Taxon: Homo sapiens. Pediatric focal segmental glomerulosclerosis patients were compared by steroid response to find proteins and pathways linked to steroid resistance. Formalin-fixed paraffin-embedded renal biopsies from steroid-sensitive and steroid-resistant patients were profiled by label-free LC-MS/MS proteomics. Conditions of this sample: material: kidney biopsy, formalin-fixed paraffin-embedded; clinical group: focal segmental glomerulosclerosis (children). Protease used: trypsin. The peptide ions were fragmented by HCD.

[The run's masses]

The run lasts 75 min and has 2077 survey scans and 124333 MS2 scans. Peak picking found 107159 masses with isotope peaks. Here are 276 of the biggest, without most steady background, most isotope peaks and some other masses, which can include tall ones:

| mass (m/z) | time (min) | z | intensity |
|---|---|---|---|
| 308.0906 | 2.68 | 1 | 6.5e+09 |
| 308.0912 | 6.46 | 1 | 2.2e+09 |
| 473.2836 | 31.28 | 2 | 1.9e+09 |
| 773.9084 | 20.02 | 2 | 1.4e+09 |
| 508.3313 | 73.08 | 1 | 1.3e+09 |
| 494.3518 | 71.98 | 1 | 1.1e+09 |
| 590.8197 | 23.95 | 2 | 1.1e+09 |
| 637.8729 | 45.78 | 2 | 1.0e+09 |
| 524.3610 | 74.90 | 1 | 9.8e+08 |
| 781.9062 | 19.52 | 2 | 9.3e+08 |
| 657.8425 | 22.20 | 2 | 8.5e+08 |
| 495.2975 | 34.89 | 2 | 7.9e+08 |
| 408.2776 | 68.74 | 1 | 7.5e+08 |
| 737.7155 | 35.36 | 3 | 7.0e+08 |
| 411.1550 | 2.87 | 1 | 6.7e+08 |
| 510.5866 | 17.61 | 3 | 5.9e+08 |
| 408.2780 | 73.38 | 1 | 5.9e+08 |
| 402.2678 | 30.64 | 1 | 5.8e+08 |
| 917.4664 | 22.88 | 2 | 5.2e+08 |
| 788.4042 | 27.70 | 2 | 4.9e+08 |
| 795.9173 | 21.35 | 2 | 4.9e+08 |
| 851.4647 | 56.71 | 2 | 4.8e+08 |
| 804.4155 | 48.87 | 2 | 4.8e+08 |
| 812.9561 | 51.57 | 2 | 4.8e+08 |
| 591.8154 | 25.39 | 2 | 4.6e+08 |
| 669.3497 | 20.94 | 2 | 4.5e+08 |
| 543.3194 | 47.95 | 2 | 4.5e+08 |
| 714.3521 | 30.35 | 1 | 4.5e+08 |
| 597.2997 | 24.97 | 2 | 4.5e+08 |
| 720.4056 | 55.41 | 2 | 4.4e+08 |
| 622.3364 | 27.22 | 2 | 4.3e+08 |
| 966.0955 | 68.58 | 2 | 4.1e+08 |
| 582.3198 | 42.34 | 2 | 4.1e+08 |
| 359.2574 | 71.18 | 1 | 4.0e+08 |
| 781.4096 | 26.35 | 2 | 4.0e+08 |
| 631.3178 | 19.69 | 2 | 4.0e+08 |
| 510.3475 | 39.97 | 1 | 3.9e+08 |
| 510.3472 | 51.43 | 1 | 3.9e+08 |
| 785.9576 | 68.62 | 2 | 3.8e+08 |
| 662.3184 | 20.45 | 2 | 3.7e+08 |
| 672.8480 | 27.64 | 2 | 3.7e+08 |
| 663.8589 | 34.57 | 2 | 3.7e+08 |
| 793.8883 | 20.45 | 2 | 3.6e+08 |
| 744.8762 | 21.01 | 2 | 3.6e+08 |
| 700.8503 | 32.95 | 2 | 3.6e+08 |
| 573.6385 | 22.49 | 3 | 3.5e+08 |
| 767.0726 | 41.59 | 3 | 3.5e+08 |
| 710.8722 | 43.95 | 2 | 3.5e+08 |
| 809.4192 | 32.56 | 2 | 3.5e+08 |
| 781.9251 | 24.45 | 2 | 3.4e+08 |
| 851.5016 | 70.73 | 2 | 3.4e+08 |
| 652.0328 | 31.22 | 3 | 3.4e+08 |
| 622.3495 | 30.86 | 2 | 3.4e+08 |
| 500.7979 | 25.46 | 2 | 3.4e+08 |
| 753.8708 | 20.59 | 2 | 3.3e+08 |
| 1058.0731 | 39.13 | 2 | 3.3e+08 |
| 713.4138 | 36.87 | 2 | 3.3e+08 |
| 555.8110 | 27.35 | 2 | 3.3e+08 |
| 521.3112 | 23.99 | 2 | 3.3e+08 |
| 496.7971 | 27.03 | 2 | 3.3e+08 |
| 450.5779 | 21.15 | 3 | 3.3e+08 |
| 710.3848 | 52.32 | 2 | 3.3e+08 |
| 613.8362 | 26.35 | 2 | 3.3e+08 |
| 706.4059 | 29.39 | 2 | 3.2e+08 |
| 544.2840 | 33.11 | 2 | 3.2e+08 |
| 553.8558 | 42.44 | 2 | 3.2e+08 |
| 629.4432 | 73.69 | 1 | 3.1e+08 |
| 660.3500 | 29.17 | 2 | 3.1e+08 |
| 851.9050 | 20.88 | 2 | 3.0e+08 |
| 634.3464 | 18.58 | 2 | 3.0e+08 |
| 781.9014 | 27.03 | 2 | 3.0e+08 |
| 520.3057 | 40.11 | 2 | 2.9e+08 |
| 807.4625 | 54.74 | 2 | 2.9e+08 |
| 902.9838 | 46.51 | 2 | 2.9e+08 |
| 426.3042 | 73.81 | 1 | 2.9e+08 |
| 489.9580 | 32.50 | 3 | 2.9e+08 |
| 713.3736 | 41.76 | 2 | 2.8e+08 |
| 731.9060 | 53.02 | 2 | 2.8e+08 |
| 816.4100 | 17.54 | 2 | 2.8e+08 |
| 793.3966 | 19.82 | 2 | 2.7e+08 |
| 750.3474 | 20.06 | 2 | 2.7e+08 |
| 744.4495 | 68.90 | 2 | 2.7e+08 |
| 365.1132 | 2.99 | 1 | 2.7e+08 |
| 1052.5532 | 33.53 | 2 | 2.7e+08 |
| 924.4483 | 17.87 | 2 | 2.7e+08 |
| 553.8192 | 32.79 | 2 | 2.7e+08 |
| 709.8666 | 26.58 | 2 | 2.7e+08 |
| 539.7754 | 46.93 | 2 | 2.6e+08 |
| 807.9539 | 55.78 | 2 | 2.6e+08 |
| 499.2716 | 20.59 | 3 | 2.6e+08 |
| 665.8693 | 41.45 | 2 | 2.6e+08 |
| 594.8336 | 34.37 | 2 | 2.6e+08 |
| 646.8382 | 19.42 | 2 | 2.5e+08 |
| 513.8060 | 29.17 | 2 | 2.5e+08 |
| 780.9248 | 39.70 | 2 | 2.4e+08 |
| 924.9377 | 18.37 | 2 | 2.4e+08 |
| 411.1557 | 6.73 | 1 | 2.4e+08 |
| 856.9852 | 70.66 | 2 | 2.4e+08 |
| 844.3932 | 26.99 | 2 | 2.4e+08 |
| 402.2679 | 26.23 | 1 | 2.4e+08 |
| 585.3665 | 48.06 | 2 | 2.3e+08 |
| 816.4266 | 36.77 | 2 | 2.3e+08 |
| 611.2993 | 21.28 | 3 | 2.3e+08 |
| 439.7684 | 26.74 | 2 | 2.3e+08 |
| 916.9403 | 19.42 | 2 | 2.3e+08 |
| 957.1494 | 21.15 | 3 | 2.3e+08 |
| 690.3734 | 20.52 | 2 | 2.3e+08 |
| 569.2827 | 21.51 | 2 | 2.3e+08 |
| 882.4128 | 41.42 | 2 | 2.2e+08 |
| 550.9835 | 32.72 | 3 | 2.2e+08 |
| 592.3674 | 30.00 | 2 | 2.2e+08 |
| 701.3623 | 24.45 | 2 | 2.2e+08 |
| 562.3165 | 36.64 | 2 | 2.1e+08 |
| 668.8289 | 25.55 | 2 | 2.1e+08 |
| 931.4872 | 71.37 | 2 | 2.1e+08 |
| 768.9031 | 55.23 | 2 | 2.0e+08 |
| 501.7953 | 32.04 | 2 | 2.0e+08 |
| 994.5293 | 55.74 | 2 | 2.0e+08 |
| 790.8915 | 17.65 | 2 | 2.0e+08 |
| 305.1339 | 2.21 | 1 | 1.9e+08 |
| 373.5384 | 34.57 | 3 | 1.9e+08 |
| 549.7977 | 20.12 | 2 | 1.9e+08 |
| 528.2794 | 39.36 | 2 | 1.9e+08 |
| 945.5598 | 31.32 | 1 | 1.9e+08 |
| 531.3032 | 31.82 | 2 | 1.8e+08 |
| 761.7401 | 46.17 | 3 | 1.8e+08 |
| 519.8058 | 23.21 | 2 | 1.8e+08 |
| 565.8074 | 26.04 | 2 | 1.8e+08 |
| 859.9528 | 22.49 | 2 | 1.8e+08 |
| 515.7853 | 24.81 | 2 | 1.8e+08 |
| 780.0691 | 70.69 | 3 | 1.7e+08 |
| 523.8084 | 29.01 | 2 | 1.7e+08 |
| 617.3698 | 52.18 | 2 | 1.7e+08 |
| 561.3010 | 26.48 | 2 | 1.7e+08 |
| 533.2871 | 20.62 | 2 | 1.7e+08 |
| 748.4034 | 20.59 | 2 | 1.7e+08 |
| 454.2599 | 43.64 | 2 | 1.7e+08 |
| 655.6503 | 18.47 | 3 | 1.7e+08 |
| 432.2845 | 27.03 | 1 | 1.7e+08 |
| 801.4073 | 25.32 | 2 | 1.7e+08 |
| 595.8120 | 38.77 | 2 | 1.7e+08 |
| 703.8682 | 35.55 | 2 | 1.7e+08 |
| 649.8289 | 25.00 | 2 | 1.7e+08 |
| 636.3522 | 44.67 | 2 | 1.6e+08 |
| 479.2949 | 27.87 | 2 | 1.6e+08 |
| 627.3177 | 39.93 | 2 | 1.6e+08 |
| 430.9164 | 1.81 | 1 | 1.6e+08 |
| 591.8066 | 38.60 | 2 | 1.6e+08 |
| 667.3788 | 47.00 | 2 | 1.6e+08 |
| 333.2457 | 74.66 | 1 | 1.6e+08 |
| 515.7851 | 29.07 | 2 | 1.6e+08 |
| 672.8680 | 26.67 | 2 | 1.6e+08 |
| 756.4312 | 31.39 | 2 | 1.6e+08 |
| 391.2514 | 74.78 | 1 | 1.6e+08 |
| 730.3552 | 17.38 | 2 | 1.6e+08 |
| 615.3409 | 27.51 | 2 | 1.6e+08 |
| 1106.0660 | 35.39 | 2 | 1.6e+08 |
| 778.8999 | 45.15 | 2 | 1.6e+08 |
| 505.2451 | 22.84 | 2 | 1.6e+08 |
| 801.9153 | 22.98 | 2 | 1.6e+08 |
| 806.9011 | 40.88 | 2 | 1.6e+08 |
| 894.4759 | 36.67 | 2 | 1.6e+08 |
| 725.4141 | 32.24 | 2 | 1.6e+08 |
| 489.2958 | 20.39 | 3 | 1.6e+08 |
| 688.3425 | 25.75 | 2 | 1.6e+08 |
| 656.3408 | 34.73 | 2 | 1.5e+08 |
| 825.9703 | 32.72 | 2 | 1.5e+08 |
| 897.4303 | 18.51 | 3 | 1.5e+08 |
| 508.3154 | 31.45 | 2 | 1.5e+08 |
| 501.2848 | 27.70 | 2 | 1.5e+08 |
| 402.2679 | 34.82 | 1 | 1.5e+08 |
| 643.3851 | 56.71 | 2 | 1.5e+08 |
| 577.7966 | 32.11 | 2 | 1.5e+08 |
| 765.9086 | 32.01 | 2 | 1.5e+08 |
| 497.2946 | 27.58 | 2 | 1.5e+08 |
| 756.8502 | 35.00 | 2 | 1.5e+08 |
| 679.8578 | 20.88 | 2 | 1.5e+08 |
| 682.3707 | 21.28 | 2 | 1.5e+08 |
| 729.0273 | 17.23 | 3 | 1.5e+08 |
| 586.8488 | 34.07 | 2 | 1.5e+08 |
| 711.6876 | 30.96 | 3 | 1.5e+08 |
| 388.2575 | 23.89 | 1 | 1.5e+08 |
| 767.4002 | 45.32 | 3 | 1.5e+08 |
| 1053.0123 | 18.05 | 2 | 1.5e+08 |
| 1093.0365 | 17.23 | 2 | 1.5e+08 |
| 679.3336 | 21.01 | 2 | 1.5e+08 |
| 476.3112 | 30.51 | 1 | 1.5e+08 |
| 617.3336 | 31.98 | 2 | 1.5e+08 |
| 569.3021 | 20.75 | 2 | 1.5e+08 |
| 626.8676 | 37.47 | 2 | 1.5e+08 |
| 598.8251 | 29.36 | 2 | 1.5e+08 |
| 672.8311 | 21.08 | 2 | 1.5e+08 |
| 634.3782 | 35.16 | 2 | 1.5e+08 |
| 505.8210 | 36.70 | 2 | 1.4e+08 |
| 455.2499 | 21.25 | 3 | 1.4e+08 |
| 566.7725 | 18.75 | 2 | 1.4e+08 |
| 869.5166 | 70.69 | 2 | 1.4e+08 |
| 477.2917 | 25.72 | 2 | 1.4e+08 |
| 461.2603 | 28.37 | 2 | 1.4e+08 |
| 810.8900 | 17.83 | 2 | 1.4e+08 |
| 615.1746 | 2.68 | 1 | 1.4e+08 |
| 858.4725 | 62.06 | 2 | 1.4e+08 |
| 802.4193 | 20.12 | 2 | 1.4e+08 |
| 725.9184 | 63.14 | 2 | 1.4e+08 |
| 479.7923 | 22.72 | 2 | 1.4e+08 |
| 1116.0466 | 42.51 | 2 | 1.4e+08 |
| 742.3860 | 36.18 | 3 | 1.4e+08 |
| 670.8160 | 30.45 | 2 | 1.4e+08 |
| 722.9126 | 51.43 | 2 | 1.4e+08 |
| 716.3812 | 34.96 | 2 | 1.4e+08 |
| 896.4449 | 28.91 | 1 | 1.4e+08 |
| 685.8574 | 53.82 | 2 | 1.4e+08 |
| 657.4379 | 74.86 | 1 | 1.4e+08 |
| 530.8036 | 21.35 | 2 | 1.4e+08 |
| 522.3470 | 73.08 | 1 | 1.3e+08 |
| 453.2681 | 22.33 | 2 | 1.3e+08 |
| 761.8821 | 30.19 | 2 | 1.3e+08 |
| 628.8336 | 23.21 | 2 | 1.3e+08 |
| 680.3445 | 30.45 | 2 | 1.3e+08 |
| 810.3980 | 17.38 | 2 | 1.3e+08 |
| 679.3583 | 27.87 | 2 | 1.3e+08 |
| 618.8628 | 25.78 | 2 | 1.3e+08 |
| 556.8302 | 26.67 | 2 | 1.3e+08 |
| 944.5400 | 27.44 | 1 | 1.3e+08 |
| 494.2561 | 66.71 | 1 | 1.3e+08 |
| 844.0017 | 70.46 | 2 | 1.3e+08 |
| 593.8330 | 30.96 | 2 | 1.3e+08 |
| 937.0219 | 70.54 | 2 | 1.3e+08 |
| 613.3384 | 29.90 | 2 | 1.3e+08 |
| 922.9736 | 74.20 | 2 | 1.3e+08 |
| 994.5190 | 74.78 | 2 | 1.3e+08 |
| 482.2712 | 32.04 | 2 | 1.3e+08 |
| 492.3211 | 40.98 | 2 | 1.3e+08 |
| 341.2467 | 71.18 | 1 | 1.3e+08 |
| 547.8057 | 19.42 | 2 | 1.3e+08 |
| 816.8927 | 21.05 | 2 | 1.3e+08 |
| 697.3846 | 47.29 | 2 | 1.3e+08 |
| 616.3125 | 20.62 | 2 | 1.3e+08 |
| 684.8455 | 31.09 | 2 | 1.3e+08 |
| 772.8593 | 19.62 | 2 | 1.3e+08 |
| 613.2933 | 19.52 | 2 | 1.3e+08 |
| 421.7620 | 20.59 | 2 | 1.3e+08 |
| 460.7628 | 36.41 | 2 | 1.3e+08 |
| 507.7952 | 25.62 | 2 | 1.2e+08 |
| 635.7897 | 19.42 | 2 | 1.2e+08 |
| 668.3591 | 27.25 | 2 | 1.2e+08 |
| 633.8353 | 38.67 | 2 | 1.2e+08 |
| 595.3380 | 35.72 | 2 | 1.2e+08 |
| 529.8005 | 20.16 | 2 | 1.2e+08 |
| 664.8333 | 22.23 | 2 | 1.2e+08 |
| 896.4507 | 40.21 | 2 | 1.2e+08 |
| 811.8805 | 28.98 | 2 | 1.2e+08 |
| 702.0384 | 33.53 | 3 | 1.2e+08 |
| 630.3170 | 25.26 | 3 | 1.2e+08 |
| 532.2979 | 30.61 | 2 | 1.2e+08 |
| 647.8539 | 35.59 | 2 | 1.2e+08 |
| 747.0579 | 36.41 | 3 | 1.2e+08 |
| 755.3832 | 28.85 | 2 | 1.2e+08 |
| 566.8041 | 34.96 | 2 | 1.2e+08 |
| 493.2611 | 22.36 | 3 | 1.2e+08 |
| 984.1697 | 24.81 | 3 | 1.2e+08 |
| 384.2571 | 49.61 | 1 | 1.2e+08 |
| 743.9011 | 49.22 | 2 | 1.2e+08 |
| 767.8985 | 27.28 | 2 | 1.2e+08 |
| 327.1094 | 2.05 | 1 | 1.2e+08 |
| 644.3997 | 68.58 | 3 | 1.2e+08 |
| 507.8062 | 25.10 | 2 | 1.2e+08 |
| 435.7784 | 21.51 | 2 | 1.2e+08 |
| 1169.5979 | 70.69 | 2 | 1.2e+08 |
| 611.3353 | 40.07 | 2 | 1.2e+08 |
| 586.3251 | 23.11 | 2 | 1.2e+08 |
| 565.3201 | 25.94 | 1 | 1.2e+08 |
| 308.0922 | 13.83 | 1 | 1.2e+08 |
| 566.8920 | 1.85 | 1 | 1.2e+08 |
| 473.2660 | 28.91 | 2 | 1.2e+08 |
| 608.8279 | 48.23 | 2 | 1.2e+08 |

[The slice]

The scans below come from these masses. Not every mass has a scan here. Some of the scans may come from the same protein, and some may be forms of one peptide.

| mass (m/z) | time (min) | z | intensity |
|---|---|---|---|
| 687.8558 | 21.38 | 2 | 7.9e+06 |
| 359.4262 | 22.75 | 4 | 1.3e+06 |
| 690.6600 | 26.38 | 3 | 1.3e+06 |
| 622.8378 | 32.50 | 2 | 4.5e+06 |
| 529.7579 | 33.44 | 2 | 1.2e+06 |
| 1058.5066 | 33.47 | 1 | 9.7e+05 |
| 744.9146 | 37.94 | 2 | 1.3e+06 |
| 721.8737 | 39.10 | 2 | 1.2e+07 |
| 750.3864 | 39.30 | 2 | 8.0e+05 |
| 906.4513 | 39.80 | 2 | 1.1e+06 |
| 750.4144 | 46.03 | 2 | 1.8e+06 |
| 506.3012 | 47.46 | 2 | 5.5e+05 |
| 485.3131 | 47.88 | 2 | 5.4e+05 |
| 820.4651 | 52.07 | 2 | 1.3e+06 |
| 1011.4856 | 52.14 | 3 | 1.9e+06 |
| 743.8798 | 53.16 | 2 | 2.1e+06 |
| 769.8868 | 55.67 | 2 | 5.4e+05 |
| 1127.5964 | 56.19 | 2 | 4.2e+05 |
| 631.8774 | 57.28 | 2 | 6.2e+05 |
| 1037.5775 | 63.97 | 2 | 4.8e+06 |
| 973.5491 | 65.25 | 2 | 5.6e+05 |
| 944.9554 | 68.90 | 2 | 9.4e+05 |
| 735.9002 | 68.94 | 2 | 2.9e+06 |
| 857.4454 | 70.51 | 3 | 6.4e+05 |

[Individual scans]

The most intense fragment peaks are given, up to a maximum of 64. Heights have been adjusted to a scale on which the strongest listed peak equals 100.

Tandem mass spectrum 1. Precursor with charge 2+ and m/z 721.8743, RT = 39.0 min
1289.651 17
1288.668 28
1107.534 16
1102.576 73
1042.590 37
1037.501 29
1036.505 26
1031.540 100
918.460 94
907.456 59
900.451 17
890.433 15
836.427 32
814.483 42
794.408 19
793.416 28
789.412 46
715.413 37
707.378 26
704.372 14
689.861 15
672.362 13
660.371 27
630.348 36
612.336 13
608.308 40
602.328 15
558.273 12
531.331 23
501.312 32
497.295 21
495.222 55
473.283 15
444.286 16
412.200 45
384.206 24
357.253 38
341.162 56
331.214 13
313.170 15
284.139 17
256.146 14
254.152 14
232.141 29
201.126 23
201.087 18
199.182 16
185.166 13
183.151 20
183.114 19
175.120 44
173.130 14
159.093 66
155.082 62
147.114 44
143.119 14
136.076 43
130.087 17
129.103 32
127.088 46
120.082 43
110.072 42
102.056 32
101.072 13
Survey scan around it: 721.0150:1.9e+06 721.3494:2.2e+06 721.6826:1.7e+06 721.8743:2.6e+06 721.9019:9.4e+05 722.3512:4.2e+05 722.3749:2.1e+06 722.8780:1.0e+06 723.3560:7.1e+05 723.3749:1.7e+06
What each peak is: y9 = 1031.54 | y8 = 918.46 | y10 = 1102.58 | immonium W = 159.09 | b2 = 155.08 | b3 = 341.16 | y7 = 789.41 | a2 = 127.09 | b4 = 412.20 | y1 = 175.12 | immonium E = 102.06 | y2 = 232.14 | y11 = 1288.67 | y6 = 660.37 | a4 = 384.21 | y5 = 531.33 | int(SL) = 201.13 | int(SL-H2O) = 183.11 | y8-H2O = 900.45 | int(PW) = 284.14 | a3 = 313.17 | int(SL-CO) = 173.13 | int(PW-CO) = 256.15 | y3 = 331.21
Leading candidate: GPWALEEESLVGR, very high, 99%

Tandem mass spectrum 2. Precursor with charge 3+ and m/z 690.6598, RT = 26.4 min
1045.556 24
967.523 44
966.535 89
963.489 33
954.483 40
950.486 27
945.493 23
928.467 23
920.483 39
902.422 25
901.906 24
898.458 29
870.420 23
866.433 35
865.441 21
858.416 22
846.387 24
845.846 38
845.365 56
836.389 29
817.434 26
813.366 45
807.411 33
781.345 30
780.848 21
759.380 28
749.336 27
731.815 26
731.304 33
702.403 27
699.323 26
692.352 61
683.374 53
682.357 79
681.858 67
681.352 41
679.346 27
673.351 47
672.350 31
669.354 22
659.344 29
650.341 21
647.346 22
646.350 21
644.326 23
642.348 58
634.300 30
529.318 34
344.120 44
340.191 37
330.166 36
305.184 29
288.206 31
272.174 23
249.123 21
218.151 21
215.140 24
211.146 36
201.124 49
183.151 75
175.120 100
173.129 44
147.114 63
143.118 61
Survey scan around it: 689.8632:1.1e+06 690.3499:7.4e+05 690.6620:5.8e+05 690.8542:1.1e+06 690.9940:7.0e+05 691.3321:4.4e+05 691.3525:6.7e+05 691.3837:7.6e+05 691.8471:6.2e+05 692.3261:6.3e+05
What each peak is: y1 = 175.12 | a2 = 143.12 | y15++ = 845.37 | y15-CH4SO++ = 813.37 | y5 = 529.32 | y13++ = 731.30 | y2 = 288.21 | y14++ isotope = 781.35 | y7 = 759.38 | y16++ = 901.91 | y6 = 644.33 | y14++ = 780.85
Leading candidate: GLPLEVSSEDHM[Oxidation]DDGSPIR, high, 90%

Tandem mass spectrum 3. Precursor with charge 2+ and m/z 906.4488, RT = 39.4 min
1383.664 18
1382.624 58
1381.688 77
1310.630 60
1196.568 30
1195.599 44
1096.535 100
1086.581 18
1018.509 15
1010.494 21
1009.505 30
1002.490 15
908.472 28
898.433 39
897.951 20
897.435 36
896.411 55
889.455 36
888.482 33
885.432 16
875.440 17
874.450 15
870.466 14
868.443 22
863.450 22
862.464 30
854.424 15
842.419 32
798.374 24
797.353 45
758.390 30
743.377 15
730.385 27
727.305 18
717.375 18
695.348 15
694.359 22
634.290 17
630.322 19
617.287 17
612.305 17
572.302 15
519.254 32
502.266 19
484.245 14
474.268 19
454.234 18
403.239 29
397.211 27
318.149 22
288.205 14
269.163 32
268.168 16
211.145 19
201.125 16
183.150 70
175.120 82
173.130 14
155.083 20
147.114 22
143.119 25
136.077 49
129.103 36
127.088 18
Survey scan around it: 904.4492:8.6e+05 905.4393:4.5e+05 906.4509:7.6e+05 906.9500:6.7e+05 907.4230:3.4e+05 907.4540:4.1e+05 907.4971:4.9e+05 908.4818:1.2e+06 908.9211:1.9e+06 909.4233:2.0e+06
What each peak is: y9 = 1096.54 | y1 = 175.12 | y12 = 1381.69 | y11 = 1310.63 | y7 = 896.41 | immonium Y = 136.08 | y6 = 797.35 | y10 = 1195.60 | precursor-H2O++ = 897.44 | y4 = 519.25 | y8 = 1009.51 | int(PIAD) = 397.21 | b3 = 318.15 | precursor-NH3++ = 897.95 | b5 = 502.27 | b6 = 617.29 | y5 = 634.29 | int(GPI) = 268.17
Leading candidate: YGPIADVSIVYDQ[Deamidated]QSR, low, 55% or YGPIADVSIVYDQQ[Deamidated]SR, low, 40%

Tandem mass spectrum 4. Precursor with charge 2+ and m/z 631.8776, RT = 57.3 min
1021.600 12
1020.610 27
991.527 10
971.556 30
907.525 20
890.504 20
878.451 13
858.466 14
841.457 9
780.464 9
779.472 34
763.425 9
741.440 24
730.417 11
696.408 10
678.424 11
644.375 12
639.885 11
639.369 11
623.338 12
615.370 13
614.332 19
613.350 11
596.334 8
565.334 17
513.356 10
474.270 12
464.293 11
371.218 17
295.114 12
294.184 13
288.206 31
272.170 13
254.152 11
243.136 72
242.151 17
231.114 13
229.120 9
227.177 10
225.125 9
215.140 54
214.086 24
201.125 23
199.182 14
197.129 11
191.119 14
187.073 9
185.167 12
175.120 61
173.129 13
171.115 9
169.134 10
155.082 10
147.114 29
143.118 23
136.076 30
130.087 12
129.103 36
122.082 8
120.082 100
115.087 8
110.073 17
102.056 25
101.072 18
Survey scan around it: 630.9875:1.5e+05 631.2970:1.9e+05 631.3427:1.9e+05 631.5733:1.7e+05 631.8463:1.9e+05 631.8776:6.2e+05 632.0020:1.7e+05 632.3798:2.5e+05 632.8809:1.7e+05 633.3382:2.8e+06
What each peak is: immonium F = 120.08 | b2 = 243.14 | a2 = 215.14 | y1-H2O = 129.10 | y7 = 779.47 | y1 = 147.11 | y9 = 1020.61 | immonium E = 102.06 | y8-NH3 = 890.50 | y8 = 907.53 | immonium Q = 101.07 | y5 = 565.33 | y2 = 294.18 | y1-NH3 = 130.09 | y4 = 464.29 | y6 = 678.42 | b2-H2O = 225.13
Leading candidate: IEIQTLTGLFK, very high, 99%

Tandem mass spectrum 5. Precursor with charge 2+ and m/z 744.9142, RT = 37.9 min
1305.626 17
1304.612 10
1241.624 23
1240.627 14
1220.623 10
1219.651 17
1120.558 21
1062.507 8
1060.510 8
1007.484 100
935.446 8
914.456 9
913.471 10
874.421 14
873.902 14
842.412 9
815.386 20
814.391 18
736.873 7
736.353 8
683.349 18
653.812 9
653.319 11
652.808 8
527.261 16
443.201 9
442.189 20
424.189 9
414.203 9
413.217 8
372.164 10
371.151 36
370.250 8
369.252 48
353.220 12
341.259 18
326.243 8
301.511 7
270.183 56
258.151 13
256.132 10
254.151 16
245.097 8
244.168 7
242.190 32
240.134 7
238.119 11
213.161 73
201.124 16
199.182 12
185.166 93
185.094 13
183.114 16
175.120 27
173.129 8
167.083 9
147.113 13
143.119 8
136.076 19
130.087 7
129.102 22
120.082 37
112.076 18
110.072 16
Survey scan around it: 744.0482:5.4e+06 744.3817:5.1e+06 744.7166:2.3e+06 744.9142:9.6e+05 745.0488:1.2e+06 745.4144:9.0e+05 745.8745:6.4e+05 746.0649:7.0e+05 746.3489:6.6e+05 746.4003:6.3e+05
What each peak is: none made
Leading candidate: no peptide assigned

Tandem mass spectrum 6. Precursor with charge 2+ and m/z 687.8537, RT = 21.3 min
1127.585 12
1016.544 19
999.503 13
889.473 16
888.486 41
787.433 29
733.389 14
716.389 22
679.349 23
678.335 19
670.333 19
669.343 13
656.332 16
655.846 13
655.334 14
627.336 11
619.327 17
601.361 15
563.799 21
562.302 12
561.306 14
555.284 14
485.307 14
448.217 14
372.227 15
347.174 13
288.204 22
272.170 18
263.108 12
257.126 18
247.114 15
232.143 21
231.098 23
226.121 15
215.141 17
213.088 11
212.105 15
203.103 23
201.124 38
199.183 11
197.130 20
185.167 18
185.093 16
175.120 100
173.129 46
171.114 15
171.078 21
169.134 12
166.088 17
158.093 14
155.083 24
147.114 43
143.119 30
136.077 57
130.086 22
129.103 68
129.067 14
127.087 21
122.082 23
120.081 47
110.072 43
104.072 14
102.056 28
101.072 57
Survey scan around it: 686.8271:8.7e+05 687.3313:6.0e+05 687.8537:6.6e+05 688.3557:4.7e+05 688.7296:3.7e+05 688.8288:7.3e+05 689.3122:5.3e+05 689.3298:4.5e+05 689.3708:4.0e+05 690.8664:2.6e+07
What each peak is: y1 = 175.12 | immonium Q = 101.07 | y8 = 888.49 | y7 = 787.43 | immonium E = 102.06 | a2 = 203.10 | b2 = 231.10 | y6 = 716.39 | y10-H2O++ = 563.80 | y9 = 1016.54 | y5 = 601.36 | y1-NH3 = 158.09 | y9-NH3 = 999.50 | y10-NH3 = 1127.59 | b2-H2O = 213.09
Leading candidate: TEQQTADQ[Deamidated]LLAR, high, 95%

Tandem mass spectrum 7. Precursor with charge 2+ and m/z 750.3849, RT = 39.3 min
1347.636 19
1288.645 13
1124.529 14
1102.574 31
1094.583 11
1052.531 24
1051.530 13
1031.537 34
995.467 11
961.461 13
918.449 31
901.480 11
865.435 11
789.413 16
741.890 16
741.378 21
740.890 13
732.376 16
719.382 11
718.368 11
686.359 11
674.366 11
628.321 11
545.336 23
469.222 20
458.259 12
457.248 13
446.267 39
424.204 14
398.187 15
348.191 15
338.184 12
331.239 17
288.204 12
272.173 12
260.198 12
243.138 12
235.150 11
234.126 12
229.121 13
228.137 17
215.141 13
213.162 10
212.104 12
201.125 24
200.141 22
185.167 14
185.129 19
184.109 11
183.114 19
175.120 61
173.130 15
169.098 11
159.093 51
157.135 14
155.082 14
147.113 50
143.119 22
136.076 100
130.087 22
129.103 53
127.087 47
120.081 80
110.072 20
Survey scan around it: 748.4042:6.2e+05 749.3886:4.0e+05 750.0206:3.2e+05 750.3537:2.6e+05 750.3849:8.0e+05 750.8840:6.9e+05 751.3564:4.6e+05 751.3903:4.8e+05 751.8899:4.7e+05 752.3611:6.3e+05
Compared with scan 1, the neutral mass is about 57.02 Da heavier. Shared peaks include scan 1's y1, y7, y8, y9, y10 and y11. Moved by the same mass: that scan's b2 to 212.10, b3 to 398.19, b4 to 469.22.
What each peak is: y1 = 175.12 | immonium W = 159.09 | y9 = 1031.54 | y8 = 918.45 | y10 = 1102.57 | precursor-H2O++ = 741.38 | b4 = 469.22 | y7 = 789.41 | b3 = 398.19 | y11 = 1288.65 | b2 = 212.10 | a2 = 184.11
Leading candidate: [Carbamidomethyl]-GPWALEEESLVGR, moderate, 65%

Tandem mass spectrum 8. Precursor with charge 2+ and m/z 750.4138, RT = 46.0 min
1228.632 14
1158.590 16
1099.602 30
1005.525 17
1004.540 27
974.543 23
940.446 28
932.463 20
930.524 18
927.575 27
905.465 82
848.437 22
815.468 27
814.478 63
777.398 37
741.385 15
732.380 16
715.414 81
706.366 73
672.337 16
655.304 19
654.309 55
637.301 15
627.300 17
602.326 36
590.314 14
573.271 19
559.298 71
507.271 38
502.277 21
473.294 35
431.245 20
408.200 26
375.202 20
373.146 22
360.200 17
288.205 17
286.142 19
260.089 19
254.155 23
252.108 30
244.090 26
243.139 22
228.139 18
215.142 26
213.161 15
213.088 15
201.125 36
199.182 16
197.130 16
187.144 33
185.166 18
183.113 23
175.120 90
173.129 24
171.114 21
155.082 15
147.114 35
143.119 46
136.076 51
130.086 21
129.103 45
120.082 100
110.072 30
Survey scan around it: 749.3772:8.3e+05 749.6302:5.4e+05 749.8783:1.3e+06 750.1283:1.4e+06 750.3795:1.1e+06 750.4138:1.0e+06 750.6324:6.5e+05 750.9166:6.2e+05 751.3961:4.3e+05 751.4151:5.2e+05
What each peak is: y1 = 175.12 | y7 = 715.41 | y8 = 814.48 | b2 = 201.13 | y6 = 602.33 | y10 = 1099.60 | y9 = 927.58 | a2 = 173.13 | b2-H2O = 183.11 | b3-H2O = 254.16 | y2 = 288.21 | y11 = 1228.63
Leading candidate: LSAED[Carbamidomethyl]LVLEGAGLR, moderate, 65% or LSAE[Carbamidomethyl]DLVLEGAGLR, very low, 10%

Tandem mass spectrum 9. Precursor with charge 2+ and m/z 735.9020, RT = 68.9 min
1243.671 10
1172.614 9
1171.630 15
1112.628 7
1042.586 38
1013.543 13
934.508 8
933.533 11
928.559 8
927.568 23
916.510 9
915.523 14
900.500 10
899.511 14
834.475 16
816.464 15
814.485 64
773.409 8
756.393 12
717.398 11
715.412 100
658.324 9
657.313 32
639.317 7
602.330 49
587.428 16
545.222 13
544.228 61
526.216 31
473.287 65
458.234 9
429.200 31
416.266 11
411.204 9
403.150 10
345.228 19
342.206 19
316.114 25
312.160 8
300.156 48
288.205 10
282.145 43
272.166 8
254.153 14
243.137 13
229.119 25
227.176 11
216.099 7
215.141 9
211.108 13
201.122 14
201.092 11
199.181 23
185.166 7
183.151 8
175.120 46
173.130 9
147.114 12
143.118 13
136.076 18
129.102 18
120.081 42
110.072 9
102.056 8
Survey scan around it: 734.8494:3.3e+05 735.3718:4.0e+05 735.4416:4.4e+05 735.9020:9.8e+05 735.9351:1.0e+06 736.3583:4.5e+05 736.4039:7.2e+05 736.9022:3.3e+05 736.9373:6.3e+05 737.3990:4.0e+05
What each peak is: y7 = 715.41 | y5 = 473.29 | y8 = 814.49 | b5 = 544.23 | y6 = 602.33 | b3 = 300.16 | y1 = 175.12 | b3-H2O = 282.15 | y10 = 1042.59 | b6 = 657.31 | b5-H2O = 526.22 | b4 = 429.20 | int(AED) = 316.11 | b2 = 229.12 | y9 = 927.57 | int(VLE) = 342.21 | y3 = 345.23 | y11 = 1171.63 | a2 = 201.12 | int(LE) = 243.14 | b2-H2O = 211.11 | y4 = 416.27 | int(SAED) = 403.15 | y2 = 288.21 | int(LE-CO) = 215.14 | a3 = 272.17 | immonium E = 102.06
Leading candidate: [Formyl]-LSAEDLVLEGAGLR, high, 90%

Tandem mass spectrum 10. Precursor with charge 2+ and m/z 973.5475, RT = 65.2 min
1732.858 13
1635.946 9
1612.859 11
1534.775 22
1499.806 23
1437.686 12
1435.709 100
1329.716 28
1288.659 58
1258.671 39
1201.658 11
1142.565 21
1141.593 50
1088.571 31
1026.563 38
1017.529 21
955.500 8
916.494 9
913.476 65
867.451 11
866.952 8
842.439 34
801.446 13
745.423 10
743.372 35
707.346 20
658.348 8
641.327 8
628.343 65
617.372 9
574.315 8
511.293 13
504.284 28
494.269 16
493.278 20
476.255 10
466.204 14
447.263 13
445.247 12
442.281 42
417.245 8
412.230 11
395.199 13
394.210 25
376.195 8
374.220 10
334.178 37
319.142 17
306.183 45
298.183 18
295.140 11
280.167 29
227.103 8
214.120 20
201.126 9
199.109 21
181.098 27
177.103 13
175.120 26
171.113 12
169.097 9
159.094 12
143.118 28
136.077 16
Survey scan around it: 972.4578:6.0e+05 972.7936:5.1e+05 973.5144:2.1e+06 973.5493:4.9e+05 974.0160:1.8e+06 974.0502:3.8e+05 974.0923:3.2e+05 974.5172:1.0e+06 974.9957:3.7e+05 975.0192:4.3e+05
What each peak is: b11 = 1258.67 | b12 = 1329.72 | y5 = 504.28 | b14 = 1499.81 | b9 = 1017.53 | y4 = 447.26 | y6 = 617.37
Leading candidate: QLTIFNTQAQIAIGGKDK, low, 50% or M[Oxidation]LAAVSRVLSGASQKPASR picked at isotope +1, very low, 10%
Probably mixed in: VNPTVFFDIAVDGEPLGR/2 at m/z 973.51, with y1 = 175.12 | b2 = 214.12 | y6 = 628.34 | y7 = 743.37 | y8 = 842.44 | y9 = 913.48 | y10 = 1026.56 | y12 = 1288.66

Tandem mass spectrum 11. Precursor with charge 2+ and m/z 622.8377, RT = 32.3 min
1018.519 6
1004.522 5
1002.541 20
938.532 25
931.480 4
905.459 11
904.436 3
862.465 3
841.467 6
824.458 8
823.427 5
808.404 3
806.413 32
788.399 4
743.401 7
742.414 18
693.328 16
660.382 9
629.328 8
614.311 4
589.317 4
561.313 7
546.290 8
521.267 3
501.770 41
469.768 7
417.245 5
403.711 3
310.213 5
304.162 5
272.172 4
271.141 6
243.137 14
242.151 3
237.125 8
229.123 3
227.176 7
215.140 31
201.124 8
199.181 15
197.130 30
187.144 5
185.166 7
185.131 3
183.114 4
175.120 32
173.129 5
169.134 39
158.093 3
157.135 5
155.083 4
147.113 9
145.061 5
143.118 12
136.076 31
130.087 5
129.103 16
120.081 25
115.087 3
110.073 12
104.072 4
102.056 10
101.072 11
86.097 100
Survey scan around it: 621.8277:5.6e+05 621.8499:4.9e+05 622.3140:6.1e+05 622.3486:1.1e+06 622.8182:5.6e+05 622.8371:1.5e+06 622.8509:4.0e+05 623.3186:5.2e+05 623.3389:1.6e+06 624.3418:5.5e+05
What each peak is: immonium L/I = 86.10 | y8++ = 501.77 | int(PV-CO) = 169.13 | y6 = 806.41 | y1 = 175.12 | a2 = 215.14 | int(PV) = 197.13 | y8-CH4SO = 938.53 | y8 = 1002.54 | y6-CH4SO = 742.41 | y5 = 693.33 | b2 = 243.14 | immonium E = 102.06 | y5-CH4SO = 629.33 | y4 = 546.29 | y8-CH4SO++ = 469.77 | y3 = 417.25 | int(PVI) = 310.21 | y2 = 304.16 | precursor-NH3++ = 614.31 | y6-H2O = 788.40 | y6++ = 403.71 | y1-NH3 = 158.09
Leading candidate: LEPVIM[Oxidation]ELER, very high, 99%

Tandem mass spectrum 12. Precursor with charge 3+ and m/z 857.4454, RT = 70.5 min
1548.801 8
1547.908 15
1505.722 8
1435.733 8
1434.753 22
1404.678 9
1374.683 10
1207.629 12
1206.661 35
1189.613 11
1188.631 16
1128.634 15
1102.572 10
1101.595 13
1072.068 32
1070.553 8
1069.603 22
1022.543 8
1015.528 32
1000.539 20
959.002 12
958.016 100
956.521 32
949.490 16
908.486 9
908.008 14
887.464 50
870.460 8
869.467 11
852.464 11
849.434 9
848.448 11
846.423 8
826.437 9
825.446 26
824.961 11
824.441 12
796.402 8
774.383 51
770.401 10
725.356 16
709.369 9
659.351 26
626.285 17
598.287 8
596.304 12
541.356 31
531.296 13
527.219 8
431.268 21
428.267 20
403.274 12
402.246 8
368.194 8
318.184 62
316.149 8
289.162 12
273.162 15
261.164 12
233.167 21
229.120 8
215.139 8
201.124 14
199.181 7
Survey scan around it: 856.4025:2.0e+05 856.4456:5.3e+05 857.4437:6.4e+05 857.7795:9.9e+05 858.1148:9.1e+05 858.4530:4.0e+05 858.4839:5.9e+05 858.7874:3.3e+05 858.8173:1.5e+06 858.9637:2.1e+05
What each peak is: y6 = 774.38 | y7 = 887.46 | y5 = 659.35 | y8 = 1000.54 | b5 = 626.29 | y10 = 1188.63 | b6 = 725.36 | b2 = 201.12 | y9 = 1101.60 | y4 = 531.30 | y2 = 289.16 | y12 = 1404.68 | y13 = 1505.72 | y3 = 402.25 | a5 = 598.29 | int(TDYF) = 527.22 | b3 = 316.15
Leading candidate: VTDYFVVAGLTDTSTLLDQEINR, very high, 99%

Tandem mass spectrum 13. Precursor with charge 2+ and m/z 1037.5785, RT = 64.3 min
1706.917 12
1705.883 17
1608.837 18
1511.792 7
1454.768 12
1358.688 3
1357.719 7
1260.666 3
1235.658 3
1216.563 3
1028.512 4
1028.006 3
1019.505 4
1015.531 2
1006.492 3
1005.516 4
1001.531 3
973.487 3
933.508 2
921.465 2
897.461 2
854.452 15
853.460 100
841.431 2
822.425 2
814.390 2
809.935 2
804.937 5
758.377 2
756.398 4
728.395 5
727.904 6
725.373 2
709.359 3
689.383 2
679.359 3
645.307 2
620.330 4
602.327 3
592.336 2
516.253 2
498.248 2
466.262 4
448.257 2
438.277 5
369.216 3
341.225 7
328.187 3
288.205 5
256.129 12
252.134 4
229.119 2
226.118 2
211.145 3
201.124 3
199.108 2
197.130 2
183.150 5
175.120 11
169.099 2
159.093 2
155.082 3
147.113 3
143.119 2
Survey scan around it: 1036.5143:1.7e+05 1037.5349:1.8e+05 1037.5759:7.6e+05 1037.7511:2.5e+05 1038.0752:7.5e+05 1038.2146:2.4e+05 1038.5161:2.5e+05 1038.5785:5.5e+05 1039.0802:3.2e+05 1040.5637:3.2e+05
What each peak is: y15++ = 853.46 | y14 = 1608.84 | y15 = 1705.88 | y12 = 1454.77 | b3 = 256.13 | y1 = 175.12 | y13 = 1511.79 | y11 = 1357.72 | y12++ = 727.90 | y2 = 288.21 | y14++ = 804.94 | b5 = 466.26 | b7 = 620.33 | y13++ = 756.40 | b4 = 369.22 | y10 = 1260.67 | b7-H2O = 602.33 | y11++ = 679.36 | y5 = 709.36 | a7 = 592.34 | b5-H2O = 448.26 | y6 = 822.43
Leading candidate: TGPLPPGPPPEIVIYQ[Deamidated]ELR, high, 95%

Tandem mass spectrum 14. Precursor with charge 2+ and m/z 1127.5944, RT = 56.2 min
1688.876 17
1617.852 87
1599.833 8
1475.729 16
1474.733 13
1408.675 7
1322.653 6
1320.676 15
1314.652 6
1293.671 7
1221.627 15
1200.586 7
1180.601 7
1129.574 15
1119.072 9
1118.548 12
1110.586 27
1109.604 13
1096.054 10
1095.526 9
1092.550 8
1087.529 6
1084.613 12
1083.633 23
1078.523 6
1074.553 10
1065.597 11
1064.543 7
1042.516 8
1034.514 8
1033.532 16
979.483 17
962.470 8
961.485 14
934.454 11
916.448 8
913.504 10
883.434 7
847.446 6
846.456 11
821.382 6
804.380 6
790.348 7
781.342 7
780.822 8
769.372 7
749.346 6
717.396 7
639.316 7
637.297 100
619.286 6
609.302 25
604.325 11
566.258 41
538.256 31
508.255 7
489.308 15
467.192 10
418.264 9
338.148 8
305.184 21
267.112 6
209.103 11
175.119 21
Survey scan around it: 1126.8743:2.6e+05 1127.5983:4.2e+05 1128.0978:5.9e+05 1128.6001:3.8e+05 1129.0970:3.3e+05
What each peak is: b6 = 637.30 | y15 = 1617.85 | b5 = 566.26 | a6 = 609.30 | y3 = 305.18 | b10 = 1033.53 | y5 = 489.31 | y11 = 1221.63 | y9 = 961.49 | y6 = 604.33 | int(HA) = 209.10 | b9 = 934.45 | y8 = 846.46 | y17++ = 913.50 | y10 = 1074.55 | precursor-NH3++ = 1119.07 | y4 = 418.26 | y15-H2O = 1599.83 | y19++ = 1042.52 | b9-H2O = 916.45 | b11 = 1180.60 | b10-H2O++ = 508.26 | y13++ = 717.40 | b16++ = 883.43 | b14++ = 769.37 | b12 = 1293.67 | b6-H2O = 619.29 | b8 = 821.38
Leading candidate: VAEEHAPSIVFIDEIDAIGTK, very high, 99%

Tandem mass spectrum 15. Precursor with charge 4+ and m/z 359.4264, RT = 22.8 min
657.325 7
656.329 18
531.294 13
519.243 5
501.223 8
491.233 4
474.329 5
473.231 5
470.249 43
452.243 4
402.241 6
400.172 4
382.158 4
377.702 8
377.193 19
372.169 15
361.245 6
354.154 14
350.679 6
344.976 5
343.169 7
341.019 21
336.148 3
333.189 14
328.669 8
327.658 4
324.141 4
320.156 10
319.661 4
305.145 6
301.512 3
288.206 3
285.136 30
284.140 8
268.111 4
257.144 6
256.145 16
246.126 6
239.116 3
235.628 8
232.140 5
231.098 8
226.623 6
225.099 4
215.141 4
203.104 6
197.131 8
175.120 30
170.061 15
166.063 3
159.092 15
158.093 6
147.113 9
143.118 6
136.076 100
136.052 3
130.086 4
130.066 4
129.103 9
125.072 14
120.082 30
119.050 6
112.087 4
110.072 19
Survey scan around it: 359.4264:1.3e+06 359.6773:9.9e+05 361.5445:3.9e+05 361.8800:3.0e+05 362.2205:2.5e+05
What each peak is: immonium Y = 136.08 | y4 = 470.25 | b2 = 285.14 | immonium F = 120.08 | y1 = 175.12 | immonium H = 110.07 | y6++ = 377.19 | y5 = 656.33 | int(PW-CO) = 256.15 | immonium W = 159.09 | b3 = 372.17 | y3 = 333.19 | b3-H2O = 354.15 | y5-NH3++ = 320.16 | int(PW) = 284.14 | b4-H2O = 501.22 | y5++ = 328.67 | y4++ = 235.63 | y1-NH3 = 158.09 | a2 = 257.14 | y4-H2O++ = 226.62 | y2 = 232.14 | y5-H2O++ = 319.66 | int(HS) = 225.10 | immonium R-NH3 = 112.09 | y4-H2O = 452.24 | int(HT) = 239.12
Leading candidate: FHSFYPWHTGR, very high, 99%

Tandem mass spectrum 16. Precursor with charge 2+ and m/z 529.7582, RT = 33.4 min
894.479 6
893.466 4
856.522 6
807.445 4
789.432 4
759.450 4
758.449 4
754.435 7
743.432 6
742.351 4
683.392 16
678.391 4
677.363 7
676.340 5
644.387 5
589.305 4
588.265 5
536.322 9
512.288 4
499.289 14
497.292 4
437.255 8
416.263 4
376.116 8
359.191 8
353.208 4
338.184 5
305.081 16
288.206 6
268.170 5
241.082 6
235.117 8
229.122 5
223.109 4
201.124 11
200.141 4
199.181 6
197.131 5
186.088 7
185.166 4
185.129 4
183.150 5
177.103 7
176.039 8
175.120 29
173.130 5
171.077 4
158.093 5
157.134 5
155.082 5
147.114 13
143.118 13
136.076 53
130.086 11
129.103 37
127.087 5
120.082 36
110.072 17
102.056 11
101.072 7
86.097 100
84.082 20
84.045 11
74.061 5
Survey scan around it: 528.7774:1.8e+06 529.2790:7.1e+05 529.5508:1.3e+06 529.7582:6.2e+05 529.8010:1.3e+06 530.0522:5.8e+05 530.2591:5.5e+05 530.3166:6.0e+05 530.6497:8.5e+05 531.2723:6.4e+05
What each peak is: immonium Y = 136.08 | immonium F = 120.08 | y1 = 175.12 | b2 = 305.08 | y5 = 683.39 | immonium E = 102.06 | immonium E-H2O = 84.05 | y4 = 536.32 | b1 = 176.04 | b3 = 376.12 | y3 = 437.26 | y6 = 754.44 | b2-CH4SO = 241.08 | y1-NH3 = 158.09 | y2 = 338.18
Leading candidate: [Formyl]-M[Oxidation]EAFVVYR, high, 85%

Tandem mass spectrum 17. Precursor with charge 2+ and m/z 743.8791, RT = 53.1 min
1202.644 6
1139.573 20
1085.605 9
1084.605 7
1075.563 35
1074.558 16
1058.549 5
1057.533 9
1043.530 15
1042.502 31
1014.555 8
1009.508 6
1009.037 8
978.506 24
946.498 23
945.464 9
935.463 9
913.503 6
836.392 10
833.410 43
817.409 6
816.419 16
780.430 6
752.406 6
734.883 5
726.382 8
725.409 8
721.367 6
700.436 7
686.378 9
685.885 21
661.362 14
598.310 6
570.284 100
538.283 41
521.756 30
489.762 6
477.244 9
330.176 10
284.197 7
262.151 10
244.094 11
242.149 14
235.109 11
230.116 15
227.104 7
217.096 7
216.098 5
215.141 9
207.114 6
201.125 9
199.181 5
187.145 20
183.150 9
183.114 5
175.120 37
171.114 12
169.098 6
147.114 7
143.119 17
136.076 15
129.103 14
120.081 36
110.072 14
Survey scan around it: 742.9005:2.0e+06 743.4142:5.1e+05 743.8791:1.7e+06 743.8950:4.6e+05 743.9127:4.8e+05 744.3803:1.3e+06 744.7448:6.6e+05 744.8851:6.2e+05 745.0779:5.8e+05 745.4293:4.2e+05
What each peak is: y9++ = 570.28 | y9-CH4SO++ = 538.28 | y1 = 175.12 | immonium F = 120.08 | y9-CH4SO = 1075.56 | y8 = 1042.50 | y8++ = 521.76 | y8-CH4SO = 978.51 | y9 = 1139.57 | y6 = 816.42 | immonium Y = 136.08 | b2 = 235.11 | b3-H2O = 330.18 | y7 = 945.46 | b2-H2O = 217.10 | y4 = 598.31 | a2 = 207.11 | y8-CH4SO++ = 489.76 | precursor-H2O++ = 734.88
Leading candidate: FSLPPEAFYM[Oxidation]IR, very high, 99%

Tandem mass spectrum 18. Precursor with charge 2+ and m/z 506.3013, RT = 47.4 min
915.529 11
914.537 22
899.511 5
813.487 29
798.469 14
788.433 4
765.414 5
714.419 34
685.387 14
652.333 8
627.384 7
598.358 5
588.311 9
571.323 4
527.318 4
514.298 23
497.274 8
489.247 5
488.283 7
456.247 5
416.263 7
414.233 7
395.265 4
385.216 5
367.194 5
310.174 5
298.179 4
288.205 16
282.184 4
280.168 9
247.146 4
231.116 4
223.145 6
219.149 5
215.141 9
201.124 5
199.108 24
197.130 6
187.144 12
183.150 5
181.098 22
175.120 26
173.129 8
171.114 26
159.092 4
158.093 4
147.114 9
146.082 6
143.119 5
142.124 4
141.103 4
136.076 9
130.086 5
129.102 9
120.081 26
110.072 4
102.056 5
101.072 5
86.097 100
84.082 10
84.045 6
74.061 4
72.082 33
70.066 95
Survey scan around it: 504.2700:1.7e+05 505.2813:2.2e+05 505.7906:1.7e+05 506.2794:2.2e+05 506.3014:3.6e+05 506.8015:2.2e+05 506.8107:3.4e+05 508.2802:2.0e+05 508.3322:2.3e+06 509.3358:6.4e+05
What each peak is: immonium L/I = 86.10 | immonium P = 70.07 | y6 = 714.42 | immonium V = 72.08 | y7 = 813.49 | y1 = 175.12 | a2 = 171.11 | b2 = 199.11 | y4 = 514.30 | b2-H2O = 181.10 | y8 = 914.54 | y2 = 288.21 | b3-H2O = 280.17 | int(TV-CO) = 173.13 | y4-NH3 = 497.27 | y5 = 627.38 | immonium E-H2O = 84.05 | b4-H2O = 367.19 | int(TV) = 201.12 | immonium E = 102.06 | b4 = 385.22 | b3 = 298.18 | immonium T = 74.06 | y1-NH3 = 158.09
Leading candidate: PTVSLPELR, very high, 99%

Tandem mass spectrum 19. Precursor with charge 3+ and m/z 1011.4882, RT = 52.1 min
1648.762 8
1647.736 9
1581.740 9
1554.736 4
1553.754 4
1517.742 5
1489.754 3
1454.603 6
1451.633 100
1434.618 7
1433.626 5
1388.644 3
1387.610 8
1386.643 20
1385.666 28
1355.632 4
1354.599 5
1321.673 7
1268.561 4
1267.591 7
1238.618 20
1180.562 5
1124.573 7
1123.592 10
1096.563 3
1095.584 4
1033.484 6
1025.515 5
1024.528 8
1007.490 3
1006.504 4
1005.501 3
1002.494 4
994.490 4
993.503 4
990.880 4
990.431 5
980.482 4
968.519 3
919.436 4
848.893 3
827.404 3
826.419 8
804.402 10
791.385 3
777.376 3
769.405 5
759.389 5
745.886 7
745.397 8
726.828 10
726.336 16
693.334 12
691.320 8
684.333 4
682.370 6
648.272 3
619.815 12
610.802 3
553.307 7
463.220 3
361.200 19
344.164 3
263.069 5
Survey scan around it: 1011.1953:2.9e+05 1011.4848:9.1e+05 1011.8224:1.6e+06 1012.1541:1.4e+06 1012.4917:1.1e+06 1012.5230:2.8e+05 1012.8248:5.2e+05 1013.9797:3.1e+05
What each peak is: y12 = 1451.63 | b12 = 1385.67 | b11 = 1238.62 | y2 = 361.20 | y12++ = 726.34 | b11++ = 619.82 | b12++ = 693.33 | b10 = 1123.59 | y6 = 804.40 | b9 = 1024.53 | y5 = 691.32 | b7 = 826.42 | y12-NH3 = 1434.62 | b10-H2O++ = 553.31 | y10 = 1267.59 | y8 = 1033.48 | b5 = 682.37 | int(DM[Oxidation]) = 263.07 | b6 = 769.41 | y11 = 1354.60 | y9 = 1180.56 | y12-H2O = 1433.63 | b12-H2O++ = 684.33 | y7 = 919.44 | b9-H2O = 1006.50 | b14++ = 791.39 | b11-H2O++ = 610.80 | int(M[Oxidation]PV) = 344.16 | b9-NH3 = 1007.49
Leading candidate: RPLWESGPTVDM[Oxidation]PVPSSFNDISQDWR, very high, 99%

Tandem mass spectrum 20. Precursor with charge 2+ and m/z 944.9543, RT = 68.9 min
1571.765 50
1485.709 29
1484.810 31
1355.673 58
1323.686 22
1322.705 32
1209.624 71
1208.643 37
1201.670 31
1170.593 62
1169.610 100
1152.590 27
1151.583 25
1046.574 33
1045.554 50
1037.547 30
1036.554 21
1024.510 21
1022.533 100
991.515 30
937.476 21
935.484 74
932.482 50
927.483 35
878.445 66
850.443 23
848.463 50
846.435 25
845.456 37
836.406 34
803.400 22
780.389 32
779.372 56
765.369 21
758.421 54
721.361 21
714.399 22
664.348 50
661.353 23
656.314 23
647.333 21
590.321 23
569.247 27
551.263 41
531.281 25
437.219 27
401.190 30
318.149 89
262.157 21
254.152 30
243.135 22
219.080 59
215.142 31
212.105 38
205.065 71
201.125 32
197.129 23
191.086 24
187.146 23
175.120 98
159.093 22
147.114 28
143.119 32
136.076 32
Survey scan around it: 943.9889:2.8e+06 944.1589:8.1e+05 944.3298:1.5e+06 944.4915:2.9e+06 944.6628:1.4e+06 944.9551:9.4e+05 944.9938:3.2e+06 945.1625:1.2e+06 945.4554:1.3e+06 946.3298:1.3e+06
What each peak is: y10 = 1169.61 | y9 = 1022.53 | y1 = 175.12 | b3 = 318.15 | y8 = 935.48 | b2 = 205.07 | y11 = 1355.67 | y13 = 1571.77 | y7 = 848.46 | b3-CH4SO = 254.15 | y10-NH3 = 1152.59 | y4 = 531.28 | y10-H2O = 1151.58 | immonium W = 159.09
Leading candidate: GM[Oxidation]LSEWFSSGFLNLER, very high, 99%

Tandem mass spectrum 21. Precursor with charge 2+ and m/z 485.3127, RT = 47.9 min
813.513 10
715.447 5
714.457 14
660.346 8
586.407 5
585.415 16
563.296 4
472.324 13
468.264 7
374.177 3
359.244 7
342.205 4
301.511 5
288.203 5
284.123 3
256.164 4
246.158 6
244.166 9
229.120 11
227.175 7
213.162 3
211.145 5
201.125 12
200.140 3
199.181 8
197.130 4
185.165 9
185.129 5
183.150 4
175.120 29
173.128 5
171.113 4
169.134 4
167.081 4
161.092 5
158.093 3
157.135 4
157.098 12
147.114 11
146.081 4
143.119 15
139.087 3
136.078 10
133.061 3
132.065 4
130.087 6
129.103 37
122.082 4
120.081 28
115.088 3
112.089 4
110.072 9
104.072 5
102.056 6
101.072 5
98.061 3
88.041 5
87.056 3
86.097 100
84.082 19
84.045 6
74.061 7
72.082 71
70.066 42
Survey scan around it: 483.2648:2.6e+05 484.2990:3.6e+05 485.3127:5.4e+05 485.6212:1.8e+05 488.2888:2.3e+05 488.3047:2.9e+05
What each peak is: immonium L/I = 86.10 | immonium V = 72.08 | a2 = 129.10 | y1 = 175.12 | y5 = 585.42 | y6 = 714.46 | y4 = 472.32 | int(VE-CO) = 201.13 | b2 = 157.10 | int(VE) = 229.12 | y7 = 813.51 | int(LL-CO) = 199.18 | int(LL) = 227.18 | y3 = 359.24 | immonium E-H2O = 84.05 | y2 = 246.16 | immonium E = 102.06 | int(LA) = 185.13 | b3 = 256.16 | int(LA-CO) = 157.14 | int(VEL) = 342.21 | immonium R-NH3 = 112.09 | b2-H2O = 139.09 | y1-NH3 = 158.09
Leading candidate: GVVELLLAR, very high, 99%

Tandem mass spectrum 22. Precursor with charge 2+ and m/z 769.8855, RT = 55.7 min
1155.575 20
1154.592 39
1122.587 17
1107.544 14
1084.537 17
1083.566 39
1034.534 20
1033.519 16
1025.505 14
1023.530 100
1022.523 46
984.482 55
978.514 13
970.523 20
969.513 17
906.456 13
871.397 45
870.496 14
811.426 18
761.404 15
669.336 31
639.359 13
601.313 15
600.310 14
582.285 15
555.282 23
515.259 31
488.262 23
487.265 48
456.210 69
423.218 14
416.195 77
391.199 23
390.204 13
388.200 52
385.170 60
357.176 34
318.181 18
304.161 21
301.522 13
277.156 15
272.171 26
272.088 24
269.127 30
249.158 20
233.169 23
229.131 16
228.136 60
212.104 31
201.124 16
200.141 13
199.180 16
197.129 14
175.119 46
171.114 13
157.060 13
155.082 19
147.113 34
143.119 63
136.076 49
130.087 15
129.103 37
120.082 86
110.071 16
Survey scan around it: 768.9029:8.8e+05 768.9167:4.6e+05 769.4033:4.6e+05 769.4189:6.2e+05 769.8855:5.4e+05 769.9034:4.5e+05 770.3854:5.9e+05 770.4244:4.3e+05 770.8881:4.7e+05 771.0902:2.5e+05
What each peak is: immonium F = 120.08 | b4 = 456.21 | b3 = 385.17 | y8 = 984.48 | immonium Y = 136.08 | y1 = 175.12 | y7 = 871.40 | y9 = 1083.57 | y10 = 1154.59 | a3 = 357.18 | y5 = 669.34 | y2 = 272.17 | b2 = 272.09 | b5 = 555.28 | b1 = 157.06
Leading candidate: [Formyl]-QDIAVISDSYFPR, high, 90%

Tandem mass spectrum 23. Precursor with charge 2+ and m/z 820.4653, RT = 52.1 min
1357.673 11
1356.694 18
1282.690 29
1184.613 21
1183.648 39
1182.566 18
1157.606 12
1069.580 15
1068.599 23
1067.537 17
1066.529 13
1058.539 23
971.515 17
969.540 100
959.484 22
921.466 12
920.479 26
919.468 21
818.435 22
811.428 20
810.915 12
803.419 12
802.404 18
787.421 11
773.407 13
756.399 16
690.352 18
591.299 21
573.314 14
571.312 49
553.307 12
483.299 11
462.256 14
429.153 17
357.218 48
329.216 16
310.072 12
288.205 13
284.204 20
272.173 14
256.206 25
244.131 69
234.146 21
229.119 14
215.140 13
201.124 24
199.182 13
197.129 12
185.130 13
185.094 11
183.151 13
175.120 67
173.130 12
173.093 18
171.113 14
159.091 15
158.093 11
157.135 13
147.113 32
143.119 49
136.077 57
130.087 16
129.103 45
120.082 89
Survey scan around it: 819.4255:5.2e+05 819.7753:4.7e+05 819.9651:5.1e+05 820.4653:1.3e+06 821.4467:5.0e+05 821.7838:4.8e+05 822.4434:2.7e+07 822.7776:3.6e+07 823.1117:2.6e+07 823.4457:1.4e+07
What each peak is: y1 = 175.12 | a1 = 143.12 | a2 = 256.21 | y10 = 1058.54 | y9 = 959.48 | y13 = 1356.69 | y2 = 272.17 | b1 = 171.11 | y11 = 1157.61 | b4 = 483.30 | y7 = 787.42 | y1-NH3 = 158.09
Leading candidate: [Carbamidomethyl]-ILAQVVGDVDTSLPR, high, 85%

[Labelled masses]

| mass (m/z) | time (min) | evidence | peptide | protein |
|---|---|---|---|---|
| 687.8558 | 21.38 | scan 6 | TEQQTADQ[Deamidated]LLAR | LAMC1 |
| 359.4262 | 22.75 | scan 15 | FHSFYPWHTGR | MIOX |
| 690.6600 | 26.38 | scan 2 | GLPLEVSSEDHM[Oxidation]DDGSPIR | OPLAH |
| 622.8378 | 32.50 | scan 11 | LEPVIM[Oxidation]ELER | PFKFB2 (or a close relative) |
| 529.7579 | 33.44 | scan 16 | [Formyl]-M[Oxidation]EAFVVYR | PTGR1 |
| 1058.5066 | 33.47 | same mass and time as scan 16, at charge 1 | [Formyl]-M[Oxidation]EAFVVYR | PTGR1 |
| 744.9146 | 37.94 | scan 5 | unassigned | - |
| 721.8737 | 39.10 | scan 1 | GPWALEEESLVGR | LAD1 |
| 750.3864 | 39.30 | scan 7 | [Carbamidomethyl]-GPWALEEESLVGR (uncertain) | LAD1, if the peptide is right |
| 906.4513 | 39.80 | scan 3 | YGPIADVSIVYDQ[Deamidated]QSR (site uncertain) | TRA2B |
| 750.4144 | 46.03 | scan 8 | LSAED[Carbamidomethyl]LVLEGAGLR (uncertain) | LAMC1, if the peptide is right |
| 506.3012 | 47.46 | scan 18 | PTVSLPELR | TSTD1 |
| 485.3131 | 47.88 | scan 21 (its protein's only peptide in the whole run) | GVVELLLAR | RIPK4 (rests on one peptide) |
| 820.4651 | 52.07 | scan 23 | [Carbamidomethyl]-ILAQVVGDVDTSLPR | EFTUD2 |
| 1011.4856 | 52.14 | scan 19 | RPLWESGPTVDM[Oxidation]PVPSSFNDISQDWR | GUSB |
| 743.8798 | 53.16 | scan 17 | FSLPPEAFYM[Oxidation]IR | MIOX |
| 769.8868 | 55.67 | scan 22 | [Formyl]-QDIAVISDSYFPR | LAMC1 |
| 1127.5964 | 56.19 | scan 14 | VAEEHAPSIVFIDEIDAIGTK | PSMC1 |
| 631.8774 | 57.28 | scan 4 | IEIQTLTGLFK | CASP6 |
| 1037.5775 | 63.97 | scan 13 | TGPLPPGPPPEIVIYQ[Deamidated]ELR | PTGR1 |
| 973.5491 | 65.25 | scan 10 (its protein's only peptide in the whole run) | QLTIFNTQAQIAIGGKDK (uncertain) | NRXN3 (or a close relative), if the peptide is right (rests on one peptide) |
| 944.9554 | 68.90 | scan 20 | GM[Oxidation]LSEWFSSGFLNLER | MLYCD |
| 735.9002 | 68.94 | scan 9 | [Formyl]-LSAEDLVLEGAGLR | LAMC1 |
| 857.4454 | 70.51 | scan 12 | VTDYFVVAGLTDTSTLLDQEINR | DENND4C |

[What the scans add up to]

- Scans 6, 9 and 22: 3 peptides of Laminin subunit gamma-1 (LAMC1, P11047). These scans cover residues 545-557, 590-603 and 1330-1341 of its 1609 residues. Scan 8 may belong here too.
- Scans 13 and 16: 2 peptides of Prostaglandin reductase 1 (PTGR1, Q14914). These scans cover residues 248-274 of its 329 residues.
- Scans 15 and 17: 2 peptides of Inositol oxygenase (MIOX, Q9UGB7). These scans cover residues 207-229 of its 285 residues.